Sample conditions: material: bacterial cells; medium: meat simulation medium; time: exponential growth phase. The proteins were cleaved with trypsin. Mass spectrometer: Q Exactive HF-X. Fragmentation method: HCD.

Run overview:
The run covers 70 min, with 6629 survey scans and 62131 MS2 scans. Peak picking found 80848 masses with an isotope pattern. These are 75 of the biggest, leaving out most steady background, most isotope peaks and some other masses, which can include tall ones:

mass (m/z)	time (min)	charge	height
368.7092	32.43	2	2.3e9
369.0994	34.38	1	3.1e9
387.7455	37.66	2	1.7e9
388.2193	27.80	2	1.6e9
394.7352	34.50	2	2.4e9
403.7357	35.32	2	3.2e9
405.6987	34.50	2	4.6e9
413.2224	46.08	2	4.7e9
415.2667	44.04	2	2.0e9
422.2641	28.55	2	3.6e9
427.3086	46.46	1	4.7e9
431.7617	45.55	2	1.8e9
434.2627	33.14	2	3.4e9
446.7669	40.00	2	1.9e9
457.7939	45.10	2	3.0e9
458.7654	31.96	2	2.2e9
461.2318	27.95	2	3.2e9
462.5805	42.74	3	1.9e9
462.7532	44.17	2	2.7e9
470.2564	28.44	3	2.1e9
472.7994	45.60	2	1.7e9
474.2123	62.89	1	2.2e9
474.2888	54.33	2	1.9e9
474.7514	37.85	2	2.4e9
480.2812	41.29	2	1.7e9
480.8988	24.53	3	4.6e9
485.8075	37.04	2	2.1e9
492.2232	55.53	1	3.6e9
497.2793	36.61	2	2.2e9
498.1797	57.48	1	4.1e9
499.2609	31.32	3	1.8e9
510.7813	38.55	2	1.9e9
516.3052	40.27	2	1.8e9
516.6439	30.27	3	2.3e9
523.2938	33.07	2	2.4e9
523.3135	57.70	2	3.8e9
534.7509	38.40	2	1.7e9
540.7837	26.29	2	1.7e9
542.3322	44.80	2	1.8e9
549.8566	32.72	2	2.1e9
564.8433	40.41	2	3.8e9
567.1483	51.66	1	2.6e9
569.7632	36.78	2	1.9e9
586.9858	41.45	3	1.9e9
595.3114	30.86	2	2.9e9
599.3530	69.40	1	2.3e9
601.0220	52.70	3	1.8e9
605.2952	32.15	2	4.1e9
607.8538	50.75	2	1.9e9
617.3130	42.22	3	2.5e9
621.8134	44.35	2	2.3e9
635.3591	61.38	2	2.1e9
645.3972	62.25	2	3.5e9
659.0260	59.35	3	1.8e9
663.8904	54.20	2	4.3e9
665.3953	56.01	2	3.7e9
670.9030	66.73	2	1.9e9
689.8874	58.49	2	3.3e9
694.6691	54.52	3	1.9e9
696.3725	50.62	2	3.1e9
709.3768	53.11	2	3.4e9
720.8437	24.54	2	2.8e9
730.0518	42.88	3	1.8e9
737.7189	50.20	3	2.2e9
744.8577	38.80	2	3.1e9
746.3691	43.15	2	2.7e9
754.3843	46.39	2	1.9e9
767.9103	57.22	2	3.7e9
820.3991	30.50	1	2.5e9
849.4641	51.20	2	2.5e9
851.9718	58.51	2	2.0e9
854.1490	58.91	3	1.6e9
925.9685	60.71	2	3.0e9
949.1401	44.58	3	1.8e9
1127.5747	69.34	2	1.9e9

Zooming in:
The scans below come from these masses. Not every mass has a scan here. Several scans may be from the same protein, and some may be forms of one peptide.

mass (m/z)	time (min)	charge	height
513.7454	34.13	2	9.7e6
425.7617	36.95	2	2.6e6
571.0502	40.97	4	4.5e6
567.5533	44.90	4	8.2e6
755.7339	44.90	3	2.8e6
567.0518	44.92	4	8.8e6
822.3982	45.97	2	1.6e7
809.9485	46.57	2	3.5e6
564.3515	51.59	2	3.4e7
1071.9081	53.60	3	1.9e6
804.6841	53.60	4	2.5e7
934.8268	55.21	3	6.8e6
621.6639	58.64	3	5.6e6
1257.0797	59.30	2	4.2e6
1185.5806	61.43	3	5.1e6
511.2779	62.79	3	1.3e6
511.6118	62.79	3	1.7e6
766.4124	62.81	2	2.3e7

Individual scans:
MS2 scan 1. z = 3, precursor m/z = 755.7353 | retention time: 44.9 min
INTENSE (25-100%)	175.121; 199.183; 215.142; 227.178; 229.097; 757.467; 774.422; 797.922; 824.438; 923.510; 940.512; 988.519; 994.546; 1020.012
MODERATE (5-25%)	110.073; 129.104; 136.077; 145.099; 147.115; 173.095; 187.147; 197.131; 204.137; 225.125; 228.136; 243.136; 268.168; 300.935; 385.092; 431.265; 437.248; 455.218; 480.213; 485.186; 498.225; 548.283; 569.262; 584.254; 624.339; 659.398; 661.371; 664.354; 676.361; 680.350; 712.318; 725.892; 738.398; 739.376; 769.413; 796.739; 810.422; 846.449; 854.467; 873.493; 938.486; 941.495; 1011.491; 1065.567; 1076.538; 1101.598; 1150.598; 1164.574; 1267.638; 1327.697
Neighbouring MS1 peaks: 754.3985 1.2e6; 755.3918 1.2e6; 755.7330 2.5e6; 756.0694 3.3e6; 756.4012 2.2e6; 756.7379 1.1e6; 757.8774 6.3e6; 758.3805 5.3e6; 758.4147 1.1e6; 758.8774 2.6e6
Marked peaks: [(147.115, "y1"), (659.398, "y5"), (774.422, "y6"), (873.493, "y7"), (437.248, "y7++"), (988.519, "y8"), (1101.598, "y9"), (1327.697, "y11"), (664.354, "y11++"), (846.449, "y14++"), (1020.012, "y17++"), (1076.538, "y18++"), (227.178, "b2"), (810.422, "b7"), (938.486, "b8"), (1164.574, "b10"), (129.104, "y1-H2O"), (769.413, "y13-NH3++"), (1011.491, "y17-NH3++"), (199.183, "a2"), (455.218, "internal PEID"), (485.186, "internal SEMH"), (110.073, "imm. H")]
Best hit: IISEMHVQPEIDVDNEIRK
Assignment confidence: 0.99
From: NH(3)-dependent NAD(+) synthetase (nadE, A0AAW9K926)

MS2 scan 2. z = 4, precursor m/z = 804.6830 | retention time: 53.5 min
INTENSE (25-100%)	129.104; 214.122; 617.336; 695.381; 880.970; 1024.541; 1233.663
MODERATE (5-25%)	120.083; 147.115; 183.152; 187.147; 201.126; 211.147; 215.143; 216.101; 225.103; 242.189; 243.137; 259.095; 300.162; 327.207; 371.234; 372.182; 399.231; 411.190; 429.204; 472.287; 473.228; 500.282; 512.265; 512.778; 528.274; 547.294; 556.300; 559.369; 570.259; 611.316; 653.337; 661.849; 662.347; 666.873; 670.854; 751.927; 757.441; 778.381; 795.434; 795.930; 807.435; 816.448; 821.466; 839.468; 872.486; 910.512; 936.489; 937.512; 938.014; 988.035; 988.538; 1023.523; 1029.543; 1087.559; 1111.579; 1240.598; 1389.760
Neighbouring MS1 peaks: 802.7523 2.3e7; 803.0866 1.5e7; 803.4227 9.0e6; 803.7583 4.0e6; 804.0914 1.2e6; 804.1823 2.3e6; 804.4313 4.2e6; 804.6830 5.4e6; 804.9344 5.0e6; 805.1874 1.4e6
Marked peaks: [(147.115, "y1"), (559.369, "y5"), (821.466, "y7"), (936.489, "y8"), (1023.523, "y9"), (512.265, "y9++"), (1233.663, "y11"), (617.336, "y11++"), (666.873, "y12++"), (1389.760, "y13"), (695.381, "y13++"), (751.927, "y14++"), (816.448, "y15++"), (880.970, "y16++"), (937.512, "y17++"), (988.035, "y18++"), (214.122, "b2"), (327.207, "b3"), (839.468, "b8"), (910.512, "b9"), (512.778, "b10++"), (1111.579, "b11"), (556.300, "b11++"), (670.854, "b13++"), (129.104, "y1-H2O"), (242.189, "y2-H2O"), (807.435, "y15-H2O++"), (547.294, "b11-H2O++"), (611.316, "b12-H2O++"), (661.849, "b13-H2O++"), (662.347, "b13-NH3++"), (183.152, "internal PI-CO"), (187.147, "internal TL-CO"), (201.126, "internal IS"), (211.147, "internal PI"), (215.143, "internal TL"), (216.101, "internal SQ"), (243.137, "internal LE"), (259.095, "internal EE"), (300.162, "internal EIG"), (372.182, "internal LEE"), (399.231, "internal EIGV"), (429.204, "internal EEIG"), (473.228, "internal TLEE"), (570.259, "internal PATDAN"), (120.083, "imm. F"), (938.014, "y17++ isotope"), (988.538, "y18++ isotope")]
Best hit: VNIKPATDANSQTLEEIGVPISDFDKGNIK with an M+2 precursor
Assignment confidence: 0.99
From: NH(3)-dependent NAD(+) synthetase (nadE, A0AAW9K926)

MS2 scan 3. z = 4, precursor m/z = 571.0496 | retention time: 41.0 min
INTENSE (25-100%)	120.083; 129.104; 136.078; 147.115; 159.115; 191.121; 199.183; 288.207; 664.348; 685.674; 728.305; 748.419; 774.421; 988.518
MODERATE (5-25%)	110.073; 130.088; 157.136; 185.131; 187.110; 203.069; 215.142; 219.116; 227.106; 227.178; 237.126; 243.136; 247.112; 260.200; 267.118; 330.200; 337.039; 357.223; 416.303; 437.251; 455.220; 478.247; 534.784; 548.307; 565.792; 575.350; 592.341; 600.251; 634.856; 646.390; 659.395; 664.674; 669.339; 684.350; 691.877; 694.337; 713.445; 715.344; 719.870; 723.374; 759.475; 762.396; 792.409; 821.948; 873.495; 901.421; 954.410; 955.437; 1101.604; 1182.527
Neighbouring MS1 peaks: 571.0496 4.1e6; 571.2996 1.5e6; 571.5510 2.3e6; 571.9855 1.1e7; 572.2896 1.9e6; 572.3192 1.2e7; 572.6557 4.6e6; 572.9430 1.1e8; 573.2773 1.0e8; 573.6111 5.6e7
Relative to scan 1, this peptide measures about 15.99 Da heavier. Shared peaks include that scan's b2, y1, y5, y6, y7, y7++, y8 and y9.
Marked peaks: [(147.115, "y1"), (416.303, "y3"), (659.395, "y5"), (330.200, "y5++"), (774.421, "y6"), (873.495, "y7"), (437.251, "y7++"), (988.518, "y8"), (1101.604, "y9"), (685.674, "y17+++"), (723.374, "y18+++"), (227.178, "b2"), (129.104, "y1-H2O"), (130.088, "y1-NH3"), (719.870, "y12-NH3++"), (199.183, "a2"), (455.220, "internal PEID"), (110.073, "imm. H")]
Best hit: IISEM[Oxidation]HVQPEIDVDNEIRK
Assignment confidence: 0.99
From: NH(3)-dependent NAD(+) synthetase (nadE, A0AAW9K926)

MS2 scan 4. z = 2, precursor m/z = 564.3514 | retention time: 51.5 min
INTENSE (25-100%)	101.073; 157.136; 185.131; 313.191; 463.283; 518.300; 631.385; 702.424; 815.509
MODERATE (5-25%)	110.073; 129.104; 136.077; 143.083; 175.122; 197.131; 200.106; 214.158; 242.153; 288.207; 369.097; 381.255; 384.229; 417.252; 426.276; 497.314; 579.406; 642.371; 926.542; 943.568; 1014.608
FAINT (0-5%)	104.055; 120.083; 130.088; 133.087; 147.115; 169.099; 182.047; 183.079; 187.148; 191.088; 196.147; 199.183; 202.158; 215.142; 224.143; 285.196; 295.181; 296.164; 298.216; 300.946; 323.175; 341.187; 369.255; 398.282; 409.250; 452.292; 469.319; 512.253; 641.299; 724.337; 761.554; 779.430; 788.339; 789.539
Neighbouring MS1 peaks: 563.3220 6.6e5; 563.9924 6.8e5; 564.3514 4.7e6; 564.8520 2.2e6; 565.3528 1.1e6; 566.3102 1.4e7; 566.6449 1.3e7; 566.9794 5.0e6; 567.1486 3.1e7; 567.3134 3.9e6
Marked peaks: [(175.122, "y1"), (288.207, "y2"), (417.252, "y3"), (518.300, "y4"), (631.385, "y5"), (702.424, "y6"), (815.509, "y7"), (943.568, "y8"), (1014.608, "y9"), (185.131, "b2"), (313.191, "b3"), (426.276, "b4"), (497.314, "b5"), (926.542, "y8-NH3"), (463.283, "y8-H2O++"), (295.181, "b3-H2O"), (296.164, "b3-NH3"), (409.250, "b4-NH3"), (157.136, "a2"), (285.196, "a3"), (398.282, "a4"), (469.319, "a5"), (187.148, "internal IT-CO"), (197.131, "internal IT-H2O"), (200.106, "internal AQ"), (214.158, "internal QL-CO"), (215.142, "internal IT"), (242.153, "internal QL"), (298.216, "internal LAI"), (384.229, "internal AQLA"), (101.073, "imm. Q")]
Best hit: LAQLAITELR
Assignment confidence: 0.99
From: NH(3)-dependent NAD(+) synthetase (nadE, A0AAW9K926)

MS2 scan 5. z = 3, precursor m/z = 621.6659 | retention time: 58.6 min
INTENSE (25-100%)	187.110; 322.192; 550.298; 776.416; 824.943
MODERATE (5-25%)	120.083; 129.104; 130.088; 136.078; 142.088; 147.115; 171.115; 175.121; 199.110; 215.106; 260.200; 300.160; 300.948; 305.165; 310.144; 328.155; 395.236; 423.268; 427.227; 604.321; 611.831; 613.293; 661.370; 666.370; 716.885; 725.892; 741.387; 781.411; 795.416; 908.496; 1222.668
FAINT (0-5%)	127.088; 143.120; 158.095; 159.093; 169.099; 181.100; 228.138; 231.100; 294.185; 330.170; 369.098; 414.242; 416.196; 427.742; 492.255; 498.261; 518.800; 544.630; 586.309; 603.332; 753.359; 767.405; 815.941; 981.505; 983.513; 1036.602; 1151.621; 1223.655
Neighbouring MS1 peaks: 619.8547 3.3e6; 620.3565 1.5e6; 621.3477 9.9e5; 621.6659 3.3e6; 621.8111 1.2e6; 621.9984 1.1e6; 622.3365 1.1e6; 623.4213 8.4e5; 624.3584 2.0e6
Marked peaks: [(147.115, "y1"), (260.200, "y2"), (423.268, "y3"), (666.370, "y5"), (795.416, "y6"), (908.496, "y7"), (1036.602, "y8"), (518.800, "y8++"), (1151.621, "y9"), (1222.668, "y10"), (611.831, "y10++"), (661.370, "y11++"), (725.892, "y12++"), (776.416, "y13++"), (824.943, "y14++"), (550.298, "y14+++"), (215.106, "b2"), (129.104, "y1-H2O"), (130.088, "y1-NH3"), (716.885, "y12-H2O++"), (767.405, "y13-H2O++"), (815.941, "y14-H2O++"), (187.110, "a2"), (143.120, "internal VA-CO"), (171.115, "internal VA"), (181.100, "internal PT-H2O"), (199.110, "internal PT"), (231.100, "internal TE"), (300.160, "internal EVA"), (310.144, "internal PTE-H2O"), (328.155, "internal PTE"), (330.170, "internal TEV"), (414.242, "internal VADK"), (427.227, "internal VPTE"), (498.261, "internal PTEVA"), (613.293, "internal PTEVAD"), (136.078, "imm. Y"), (159.093, "imm. W")]
Best hit: DVPTEVADKIEGWYLK
Assignment confidence: 0.99
From: NH(3)-dependent NAD(+) synthetase (nadE, A0AAW9K926)

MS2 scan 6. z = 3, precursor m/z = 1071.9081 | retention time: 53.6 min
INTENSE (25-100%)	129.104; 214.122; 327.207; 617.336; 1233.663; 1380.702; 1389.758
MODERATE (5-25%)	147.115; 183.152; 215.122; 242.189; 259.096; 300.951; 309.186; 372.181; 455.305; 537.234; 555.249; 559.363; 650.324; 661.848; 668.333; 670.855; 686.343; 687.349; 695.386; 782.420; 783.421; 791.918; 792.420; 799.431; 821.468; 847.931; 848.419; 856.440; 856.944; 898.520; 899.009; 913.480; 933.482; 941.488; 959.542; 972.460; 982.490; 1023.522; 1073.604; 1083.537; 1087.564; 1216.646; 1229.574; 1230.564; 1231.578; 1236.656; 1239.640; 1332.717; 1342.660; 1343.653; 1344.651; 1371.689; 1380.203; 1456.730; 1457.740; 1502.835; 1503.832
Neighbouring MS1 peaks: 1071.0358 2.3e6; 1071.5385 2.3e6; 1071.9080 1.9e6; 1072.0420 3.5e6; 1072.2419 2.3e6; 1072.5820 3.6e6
Marked peaks: [(147.115, "y1"), (559.363, "y5"), (821.468, "y7"), (1023.522, "y9"), (1233.663, "y11"), (617.336, "y11++"), (1332.717, "y12"), (1389.758, "y13"), (695.386, "y13++"), (1502.835, "y14"), (1380.203, "y26++"), (214.122, "b2"), (327.207, "b3"), (455.305, "b4"), (1239.640, "b12"), (670.855, "b13++"), (791.918, "b15++"), (856.440, "b16++"), (941.488, "b18++"), (129.104, "y1-H2O"), (242.189, "y2-H2O"), (1216.646, "y11-NH3"), (1371.689, "y26-NH3++"), (661.848, "b13-H2O++"), (847.931, "b16-NH3++"), (259.096, "internal EE"), (372.181, "internal LEE"), (792.420, "b15++ isotope"), (856.944, "b16++ isotope"), (1380.702, "y26++ isotope"), (1503.832, "y14 isotope")]
Best hit: VNIKPATDANSQTLEEIGVPISDFDKGNIK
Assignment confidence: 0.90
From: NH(3)-dependent NAD(+) synthetase (nadE, A0AAW9K926)

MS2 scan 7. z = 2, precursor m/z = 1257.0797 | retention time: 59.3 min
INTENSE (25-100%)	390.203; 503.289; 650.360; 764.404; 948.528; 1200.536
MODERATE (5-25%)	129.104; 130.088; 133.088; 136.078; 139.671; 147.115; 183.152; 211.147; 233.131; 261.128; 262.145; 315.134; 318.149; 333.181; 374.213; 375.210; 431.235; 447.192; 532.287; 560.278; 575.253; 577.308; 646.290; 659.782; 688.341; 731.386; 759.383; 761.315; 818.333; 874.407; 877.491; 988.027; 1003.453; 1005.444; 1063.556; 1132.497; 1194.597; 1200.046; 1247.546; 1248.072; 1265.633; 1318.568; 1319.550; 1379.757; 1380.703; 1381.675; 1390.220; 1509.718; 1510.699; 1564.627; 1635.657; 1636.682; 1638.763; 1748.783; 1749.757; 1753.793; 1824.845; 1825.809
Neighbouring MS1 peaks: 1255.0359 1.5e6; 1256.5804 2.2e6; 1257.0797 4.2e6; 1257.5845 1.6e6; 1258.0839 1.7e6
Marked peaks: [(147.115, "y1"), (262.145, "y2"), (333.181, "y3"), (390.203, "y4"), (503.289, "y5"), (650.360, "y6"), (764.404, "y7"), (877.491, "y8"), (948.528, "y9"), (1063.556, "y10"), (1194.597, "y11"), (1265.633, "y12"), (1509.718, "y14"), (1638.763, "y15"), (1753.793, "y16"), (1200.046, "y22++"), (211.147, "b2"), (374.213, "b3"), (431.235, "b4"), (560.278, "b5"), (688.341, "b6"), (759.383, "b7"), (874.407, "b8"), (1003.453, "b9"), (1132.497, "b10"), (1318.568, "b12"), (1564.627, "b14"), (1635.657, "b15"), (129.104, "y1-H2O"), (130.088, "y1-NH3"), (183.152, "a2"), (532.287, "a5"), (731.386, "a7"), (1248.072, "parent-NH3++"), (233.131, "internal PY-CO"), (261.128, "internal PY"), (315.134, "internal GEQ"), (318.149, "internal PYG"), (375.210, "internal INF"), (447.192, "internal PYGE"), (575.253, "internal PYGEQ"), (646.290, "internal PYGEQA"), (136.078, "imm. Y")]
Best hit: LPYGEQADEEDAMDAINFIGADK with an M+1 precursor
Assignment confidence: 0.98
From: NH(3)-dependent NAD(+) synthetase (nadE, A0AAW9K926)

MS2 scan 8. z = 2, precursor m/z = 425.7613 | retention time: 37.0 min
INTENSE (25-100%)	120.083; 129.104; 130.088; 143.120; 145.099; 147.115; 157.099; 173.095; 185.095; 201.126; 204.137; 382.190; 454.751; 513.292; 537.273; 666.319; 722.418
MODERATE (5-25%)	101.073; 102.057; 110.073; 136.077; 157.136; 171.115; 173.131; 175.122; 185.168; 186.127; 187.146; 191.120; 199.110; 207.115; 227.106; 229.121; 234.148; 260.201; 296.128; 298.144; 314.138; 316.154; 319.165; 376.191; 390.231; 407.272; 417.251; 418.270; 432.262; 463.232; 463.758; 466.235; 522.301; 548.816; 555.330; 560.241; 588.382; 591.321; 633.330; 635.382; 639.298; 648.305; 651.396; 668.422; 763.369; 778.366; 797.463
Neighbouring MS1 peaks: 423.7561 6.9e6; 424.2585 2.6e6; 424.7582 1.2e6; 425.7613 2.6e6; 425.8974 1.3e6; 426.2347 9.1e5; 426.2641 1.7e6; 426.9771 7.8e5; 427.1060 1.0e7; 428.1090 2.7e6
Marked peaks: [(147.115, "y1"), (260.201, "y2"), (407.272, "y3"), (522.301, "y4"), (635.382, "y5"), (722.418, "y6"), (591.321, "b5"), (129.104, "y1-H2O"), (130.088, "y1-NH3"), (199.110, "b2-NH3"), (417.251, "parent-NH3++"), (120.083, "imm. F")]
Best hit: KSIDFIK
Assignment confidence: 0.99
From: NH(3)-dependent NAD(+) synthetase (nadE, A0AAW9K926)

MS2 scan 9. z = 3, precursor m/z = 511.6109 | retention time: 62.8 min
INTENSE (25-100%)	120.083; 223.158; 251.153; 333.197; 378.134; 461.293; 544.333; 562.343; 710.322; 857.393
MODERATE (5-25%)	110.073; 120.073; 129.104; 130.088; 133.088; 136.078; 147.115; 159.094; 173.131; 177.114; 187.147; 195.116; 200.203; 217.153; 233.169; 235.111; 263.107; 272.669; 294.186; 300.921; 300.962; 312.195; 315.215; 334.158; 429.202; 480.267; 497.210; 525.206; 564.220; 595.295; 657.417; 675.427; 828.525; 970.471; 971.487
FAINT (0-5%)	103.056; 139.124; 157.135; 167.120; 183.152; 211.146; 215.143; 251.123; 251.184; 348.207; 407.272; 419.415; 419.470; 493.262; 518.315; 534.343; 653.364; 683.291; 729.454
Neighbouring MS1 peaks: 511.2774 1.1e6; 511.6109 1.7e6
Marked peaks: [(147.115, "y1"), (333.197, "y2"), (480.267, "y3"), (595.295, "y4"), (710.322, "y5"), (857.393, "y6"), (429.202, "y6++"), (970.471, "y7"), (251.153, "b2"), (348.207, "b3"), (461.293, "b4"), (562.343, "b5"), (675.427, "b6"), (129.104, "y1-H2O"), (130.088, "y1-NH3"), (544.333, "b5-H2O"), (272.669, "b5-H2O++"), (657.417, "b6-H2O"), (223.158, "a2"), (534.343, "a5"), (183.152, "internal LP-CO"), (187.147, "internal IT-CO"), (211.146, "internal LP"), (215.143, "internal IT"), (235.111, "internal FD-CO"), (263.107, "internal FD"), (294.186, "internal PIT-H2O"), (312.195, "internal PIT"), (334.158, "internal FW"), (378.134, "internal FDD"), (525.206, "internal FDDF"), (564.220, "internal DDFW"), (110.073, "imm. H"), (120.083, "imm. F"), (159.094, "imm. W")]
Best hit: HLPITIFDDFWK with an M+1 precursor
Assignment confidence: 0.99
From: NH(3)-dependent NAD(+) synthetase (nadE, A0AAW9K926)

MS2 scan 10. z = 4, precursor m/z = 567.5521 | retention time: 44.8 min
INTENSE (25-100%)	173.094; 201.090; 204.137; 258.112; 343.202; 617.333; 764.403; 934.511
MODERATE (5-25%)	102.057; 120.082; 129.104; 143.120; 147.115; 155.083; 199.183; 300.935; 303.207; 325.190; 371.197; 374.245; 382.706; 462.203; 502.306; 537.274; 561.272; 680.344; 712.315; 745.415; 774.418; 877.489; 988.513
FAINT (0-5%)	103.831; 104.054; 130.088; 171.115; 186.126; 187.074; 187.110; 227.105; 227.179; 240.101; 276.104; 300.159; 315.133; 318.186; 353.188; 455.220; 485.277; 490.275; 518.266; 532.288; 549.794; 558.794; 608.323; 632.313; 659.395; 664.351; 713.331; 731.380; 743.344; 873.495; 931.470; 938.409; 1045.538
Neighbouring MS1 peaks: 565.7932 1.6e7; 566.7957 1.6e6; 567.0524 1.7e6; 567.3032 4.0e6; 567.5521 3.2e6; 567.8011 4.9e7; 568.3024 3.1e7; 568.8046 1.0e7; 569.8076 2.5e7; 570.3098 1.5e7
Marked peaks: [(147.115, "y1"), (659.395, "y5"), (774.418, "y6"), (873.495, "y7"), (988.513, "y8"), (664.351, "y11++"), (608.323, "y15+++"), (680.344, "y17+++"), (227.179, "b2"), (518.266, "b9++"), (129.104, "y1-H2O"), (130.088, "y1-NH3"), (199.183, "a2"), (102.057, "imm. E"), (104.054, "imm. M")]
Best hit: IISEMHVQPEIDVDNEIRK with an M+2 precursor
Assignment confidence: 0.85
Also possible: something unlisted (0.15)
From: NH(3)-dependent NAD(+) synthetase (nadE, A0AAW9K926)

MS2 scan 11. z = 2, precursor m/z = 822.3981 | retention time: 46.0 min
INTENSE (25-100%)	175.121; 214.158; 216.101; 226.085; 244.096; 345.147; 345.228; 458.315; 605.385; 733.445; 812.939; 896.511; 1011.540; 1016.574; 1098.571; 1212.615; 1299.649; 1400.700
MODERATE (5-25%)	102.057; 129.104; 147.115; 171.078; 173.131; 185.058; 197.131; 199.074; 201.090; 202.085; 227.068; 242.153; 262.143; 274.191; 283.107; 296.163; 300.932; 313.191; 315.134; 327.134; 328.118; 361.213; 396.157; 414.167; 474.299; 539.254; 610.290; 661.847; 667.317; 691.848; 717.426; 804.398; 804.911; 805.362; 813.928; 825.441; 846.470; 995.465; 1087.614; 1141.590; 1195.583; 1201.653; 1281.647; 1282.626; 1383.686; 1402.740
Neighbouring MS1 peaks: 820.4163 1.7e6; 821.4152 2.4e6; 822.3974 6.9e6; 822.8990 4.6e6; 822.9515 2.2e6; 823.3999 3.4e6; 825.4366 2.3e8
Marked peaks: [(175.121, "y1"), (274.191, "y2"), (345.228, "y3"), (458.315, "y4"), (605.385, "y5"), (733.445, "y6"), (896.511, "y7"), (1011.540, "y8"), (1098.571, "y9"), (1212.615, "y10"), (1299.649, "y11"), (1400.700, "y12"), (244.096, "b2"), (345.147, "b3"), (1195.583, "y10-NH3"), (1281.647, "y11-H2O"), (1282.626, "y11-NH3"), (691.848, "y12-H2O++"), (226.085, "b2-H2O"), (227.068, "b2-NH3"), (327.134, "b3-H2O"), (328.118, "b3-NH3"), (414.167, "b4-H2O"), (216.101, "a2"), (202.085, "internal SN"), (102.057, "imm. E")]
Best hit: NETSNSDYQFIAVR
Assignment confidence: 0.99
From: NH(3)-dependent NAD(+) synthetase (nadE, A0AAW9K926)
Probably co-isolated: QIAENAGLEGSVIVDK, 2+, precursor 821.95. Ions: y1 147.115, b2 242.153, y2 262.143, b3 313.191, y3 361.213, y4 474.299, y7 717.426, y8 846.470, y10 1016.574, y11 1087.614, y12 1201.653

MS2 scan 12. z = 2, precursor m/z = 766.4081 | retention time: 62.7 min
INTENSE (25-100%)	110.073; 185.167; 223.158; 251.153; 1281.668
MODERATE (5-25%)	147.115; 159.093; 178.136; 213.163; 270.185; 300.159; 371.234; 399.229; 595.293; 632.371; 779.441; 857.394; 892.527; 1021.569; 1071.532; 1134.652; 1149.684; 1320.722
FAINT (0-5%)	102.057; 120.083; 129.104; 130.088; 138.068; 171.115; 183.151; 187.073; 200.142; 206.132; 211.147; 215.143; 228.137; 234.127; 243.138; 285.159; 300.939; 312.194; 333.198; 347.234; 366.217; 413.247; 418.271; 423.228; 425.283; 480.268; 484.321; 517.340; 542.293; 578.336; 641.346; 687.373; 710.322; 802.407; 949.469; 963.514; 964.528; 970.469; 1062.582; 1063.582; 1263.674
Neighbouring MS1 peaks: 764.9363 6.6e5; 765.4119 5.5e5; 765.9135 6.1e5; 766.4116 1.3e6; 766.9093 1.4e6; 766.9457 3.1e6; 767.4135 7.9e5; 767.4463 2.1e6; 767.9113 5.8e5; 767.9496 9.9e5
Marked peaks: [(147.115, "y1"), (333.198, "y2"), (480.268, "y3"), (595.293, "y4"), (710.322, "y5"), (857.394, "y6"), (970.469, "y7"), (1071.532, "y8"), (1281.668, "y10"), (641.346, "y10++"), (251.153, "b2"), (129.104, "y1-H2O"), (130.088, "y1-NH3"), (223.158, "a2"), (183.151, "internal LP-CO"), (211.147, "internal LP"), (215.143, "internal IT"), (312.194, "internal PIT"), (425.283, "internal LPIT"), (110.073, "imm. H"), (120.083, "imm. F"), (159.093, "imm. W")]
Best hit: HLPITIFDDFWK
Assignment confidence: 0.99
From: NH(3)-dependent NAD(+) synthetase (nadE, A0AAW9K926)
Probably co-isolated: VLGEIELFDVASIK, 2+, precursor 766.94. Ions: b2 213.163, b3 270.185, y3 347.234, b4 399.229, y4 418.271, y5 517.340, y6 632.371, y7 779.441, y8 892.527, y9 1021.569, y10 1134.652, y12 1320.722

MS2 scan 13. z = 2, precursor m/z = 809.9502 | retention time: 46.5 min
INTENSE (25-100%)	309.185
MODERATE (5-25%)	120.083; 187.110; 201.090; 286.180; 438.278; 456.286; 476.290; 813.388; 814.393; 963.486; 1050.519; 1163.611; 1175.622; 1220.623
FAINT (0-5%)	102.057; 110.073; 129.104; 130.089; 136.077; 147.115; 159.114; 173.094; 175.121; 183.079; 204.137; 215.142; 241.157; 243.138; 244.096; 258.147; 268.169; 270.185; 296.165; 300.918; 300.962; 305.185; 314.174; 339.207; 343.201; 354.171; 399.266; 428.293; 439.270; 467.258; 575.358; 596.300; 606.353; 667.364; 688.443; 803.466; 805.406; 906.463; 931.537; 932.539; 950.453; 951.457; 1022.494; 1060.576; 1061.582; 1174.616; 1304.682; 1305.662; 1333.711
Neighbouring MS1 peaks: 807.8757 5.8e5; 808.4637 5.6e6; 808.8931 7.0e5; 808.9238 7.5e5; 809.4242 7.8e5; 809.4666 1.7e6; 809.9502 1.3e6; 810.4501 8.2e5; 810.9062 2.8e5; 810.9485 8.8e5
Marked peaks: [(147.115, "y1"), (204.137, "y2"), (305.185, "y3"), (606.353, "y6"), (906.463, "y9"), (963.486, "y10"), (1050.519, "y11"), (1163.611, "y12"), (1220.623, "y13"), (1333.711, "y14"), (667.364, "y14++"), (187.110, "b2"), (286.180, "b3"), (399.266, "b4"), (456.286, "b5"), (129.104, "y1-H2O"), (130.089, "y1-NH3"), (268.169, "b3-H2O"), (438.278, "b5-H2O"), (159.114, "a2"), (428.293, "a5"), (258.147, "internal GIS"), (270.185, "internal VLG")]
Best hit: SVVLGISGGQDSTLTGK
Assignment confidence: 0.99
From: NH(3)-dependent NAD(+) synthetase (nadE, A0AAW9K926)
Probably co-isolated: EAIENEQDIVSTIR, 2+, precursor 808.92. Ions: y1 175.121, b2 201.090, b3 314.174, y4 476.290, y5 575.358, y6 688.443, y8 931.537, y9 1060.576, y10 1174.616

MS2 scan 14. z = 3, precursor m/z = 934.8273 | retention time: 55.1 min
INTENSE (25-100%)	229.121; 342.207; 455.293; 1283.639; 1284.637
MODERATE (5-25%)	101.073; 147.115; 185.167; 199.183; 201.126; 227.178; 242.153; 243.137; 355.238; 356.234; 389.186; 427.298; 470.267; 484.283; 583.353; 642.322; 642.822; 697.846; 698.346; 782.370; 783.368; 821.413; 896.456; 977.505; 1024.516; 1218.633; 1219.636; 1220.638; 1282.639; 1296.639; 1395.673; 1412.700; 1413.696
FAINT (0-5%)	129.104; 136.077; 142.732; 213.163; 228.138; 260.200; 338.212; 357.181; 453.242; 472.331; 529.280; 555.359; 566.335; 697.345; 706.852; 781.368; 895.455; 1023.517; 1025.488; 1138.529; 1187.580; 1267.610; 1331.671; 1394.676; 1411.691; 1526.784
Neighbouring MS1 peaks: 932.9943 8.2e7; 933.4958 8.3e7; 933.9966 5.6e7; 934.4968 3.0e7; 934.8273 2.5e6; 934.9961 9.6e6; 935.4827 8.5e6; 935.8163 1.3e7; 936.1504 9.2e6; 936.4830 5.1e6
Marked peaks: [(147.115, "y1"), (821.413, "y7"), (977.505, "y9"), (1219.636, "y11"), (129.104, "y1-H2O"), (101.073, "imm. Q"), (1220.638, "y11 isotope")]
Best hit: VNIKPATDANSQTLEEIGVPISDFDK with an M+1 precursor
Assignment confidence: 0.55
Also possible: something unlisted (0.45)
From: NH(3)-dependent NAD(+) synthetase (nadE, A0AAW9K926), if the peptide is right

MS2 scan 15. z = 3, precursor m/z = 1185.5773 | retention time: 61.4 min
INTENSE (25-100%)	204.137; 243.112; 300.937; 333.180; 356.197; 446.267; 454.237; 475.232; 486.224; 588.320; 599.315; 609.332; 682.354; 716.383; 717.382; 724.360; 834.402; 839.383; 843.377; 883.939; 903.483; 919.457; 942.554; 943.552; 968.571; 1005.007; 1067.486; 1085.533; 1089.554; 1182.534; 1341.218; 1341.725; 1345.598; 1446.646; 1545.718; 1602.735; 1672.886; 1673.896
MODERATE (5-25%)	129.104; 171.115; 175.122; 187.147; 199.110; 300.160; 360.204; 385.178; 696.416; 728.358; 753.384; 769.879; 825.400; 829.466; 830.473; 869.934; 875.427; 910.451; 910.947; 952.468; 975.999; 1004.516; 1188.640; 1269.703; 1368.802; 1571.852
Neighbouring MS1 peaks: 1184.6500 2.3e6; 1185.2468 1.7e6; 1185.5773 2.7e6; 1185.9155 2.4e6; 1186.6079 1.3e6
Marked peaks: [(204.137, "y2"), (333.180, "y3"), (446.267, "y4"), (609.332, "y5"), (724.360, "y6"), (839.383, "y7"), (952.468, "y8"), (1182.534, "y10"), (1345.598, "y11"), (1446.646, "y12"), (1545.718, "y13"), (1602.735, "y14"), (199.110, "b2"), (300.160, "b3"), (486.224, "b5"), (599.315, "b6"), (728.358, "b7"), (843.377, "b8"), (1085.533, "b10"), (769.879, "b15++"), (834.402, "b16++"), (883.939, "b17++"), (919.457, "b18++"), (975.999, "b19++"), (1004.516, "b20++"), (129.104, "y1-H2O"), (825.400, "b16-H2O++"), (875.427, "b17-NH3++"), (910.451, "b18-H2O++"), (910.947, "b18-NH3++"), (171.115, "a2"), (385.178, "internal PTAD"), (454.237, "internal PGLAD")]
Best hit: TPTADLEDNKPGLADEVALGVTYDDLDDYLEGK with an M+2 precursor
Assignment confidence: 0.98
From: NH(3)-dependent NAD(+) synthetase (nadE, A0AAW9K926)

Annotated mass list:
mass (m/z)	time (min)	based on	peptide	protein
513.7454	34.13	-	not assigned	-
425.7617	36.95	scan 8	KSIDFIK	nadE
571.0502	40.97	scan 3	IISEM[Oxidation]HVQPEIDVDNEIRK	nadE
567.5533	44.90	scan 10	IISEMHVQPEIDVDNEIRK with an M+2 precursor	nadE
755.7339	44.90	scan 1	IISEMHVQPEIDVDNEIRK	nadE
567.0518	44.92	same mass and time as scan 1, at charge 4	IISEMHVQPEIDVDNEIRK	nadE
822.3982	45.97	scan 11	NETSNSDYQFIAVR	nadE
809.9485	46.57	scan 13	SVVLGISGGQDSTLTGK	nadE
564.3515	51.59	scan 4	LAQLAITELR	nadE
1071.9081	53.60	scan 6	VNIKPATDANSQTLEEIGVPISDFDKGNIK	nadE
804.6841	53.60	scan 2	VNIKPATDANSQTLEEIGVPISDFDKGNIK with an M+2 precursor	nadE
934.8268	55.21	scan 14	VNIKPATDANSQTLEEIGVPISDFDK with an M+1 precursor (uncertain)	nadE, if the peptide is right
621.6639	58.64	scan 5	DVPTEVADKIEGWYLK	nadE
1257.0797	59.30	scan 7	LPYGEQADEEDAMDAINFIGADK with an M+1 precursor	nadE
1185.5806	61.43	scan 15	TPTADLEDNKPGLADEVALGVTYDDLDDYLEGK with an M+2 precursor	nadE
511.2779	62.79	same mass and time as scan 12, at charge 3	HLPITIFDDFWK	nadE
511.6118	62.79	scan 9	HLPITIFDDFWK with an M+1 precursor	nadE
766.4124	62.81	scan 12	HLPITIFDDFWK	nadE

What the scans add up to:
- Scans 1, 2, 3, 4, 5, 6, 7, 8, 9, 10, 11, 12, 13 and 15: 10 peptides of NH(3)-dependent NAD(+) synthetase (nadE, A0AAW9K926). These scans cover residues 8-32, 43-106, 110-139, 210-258 and 264-275 of its 275 residues. Scan 14 may belong here too.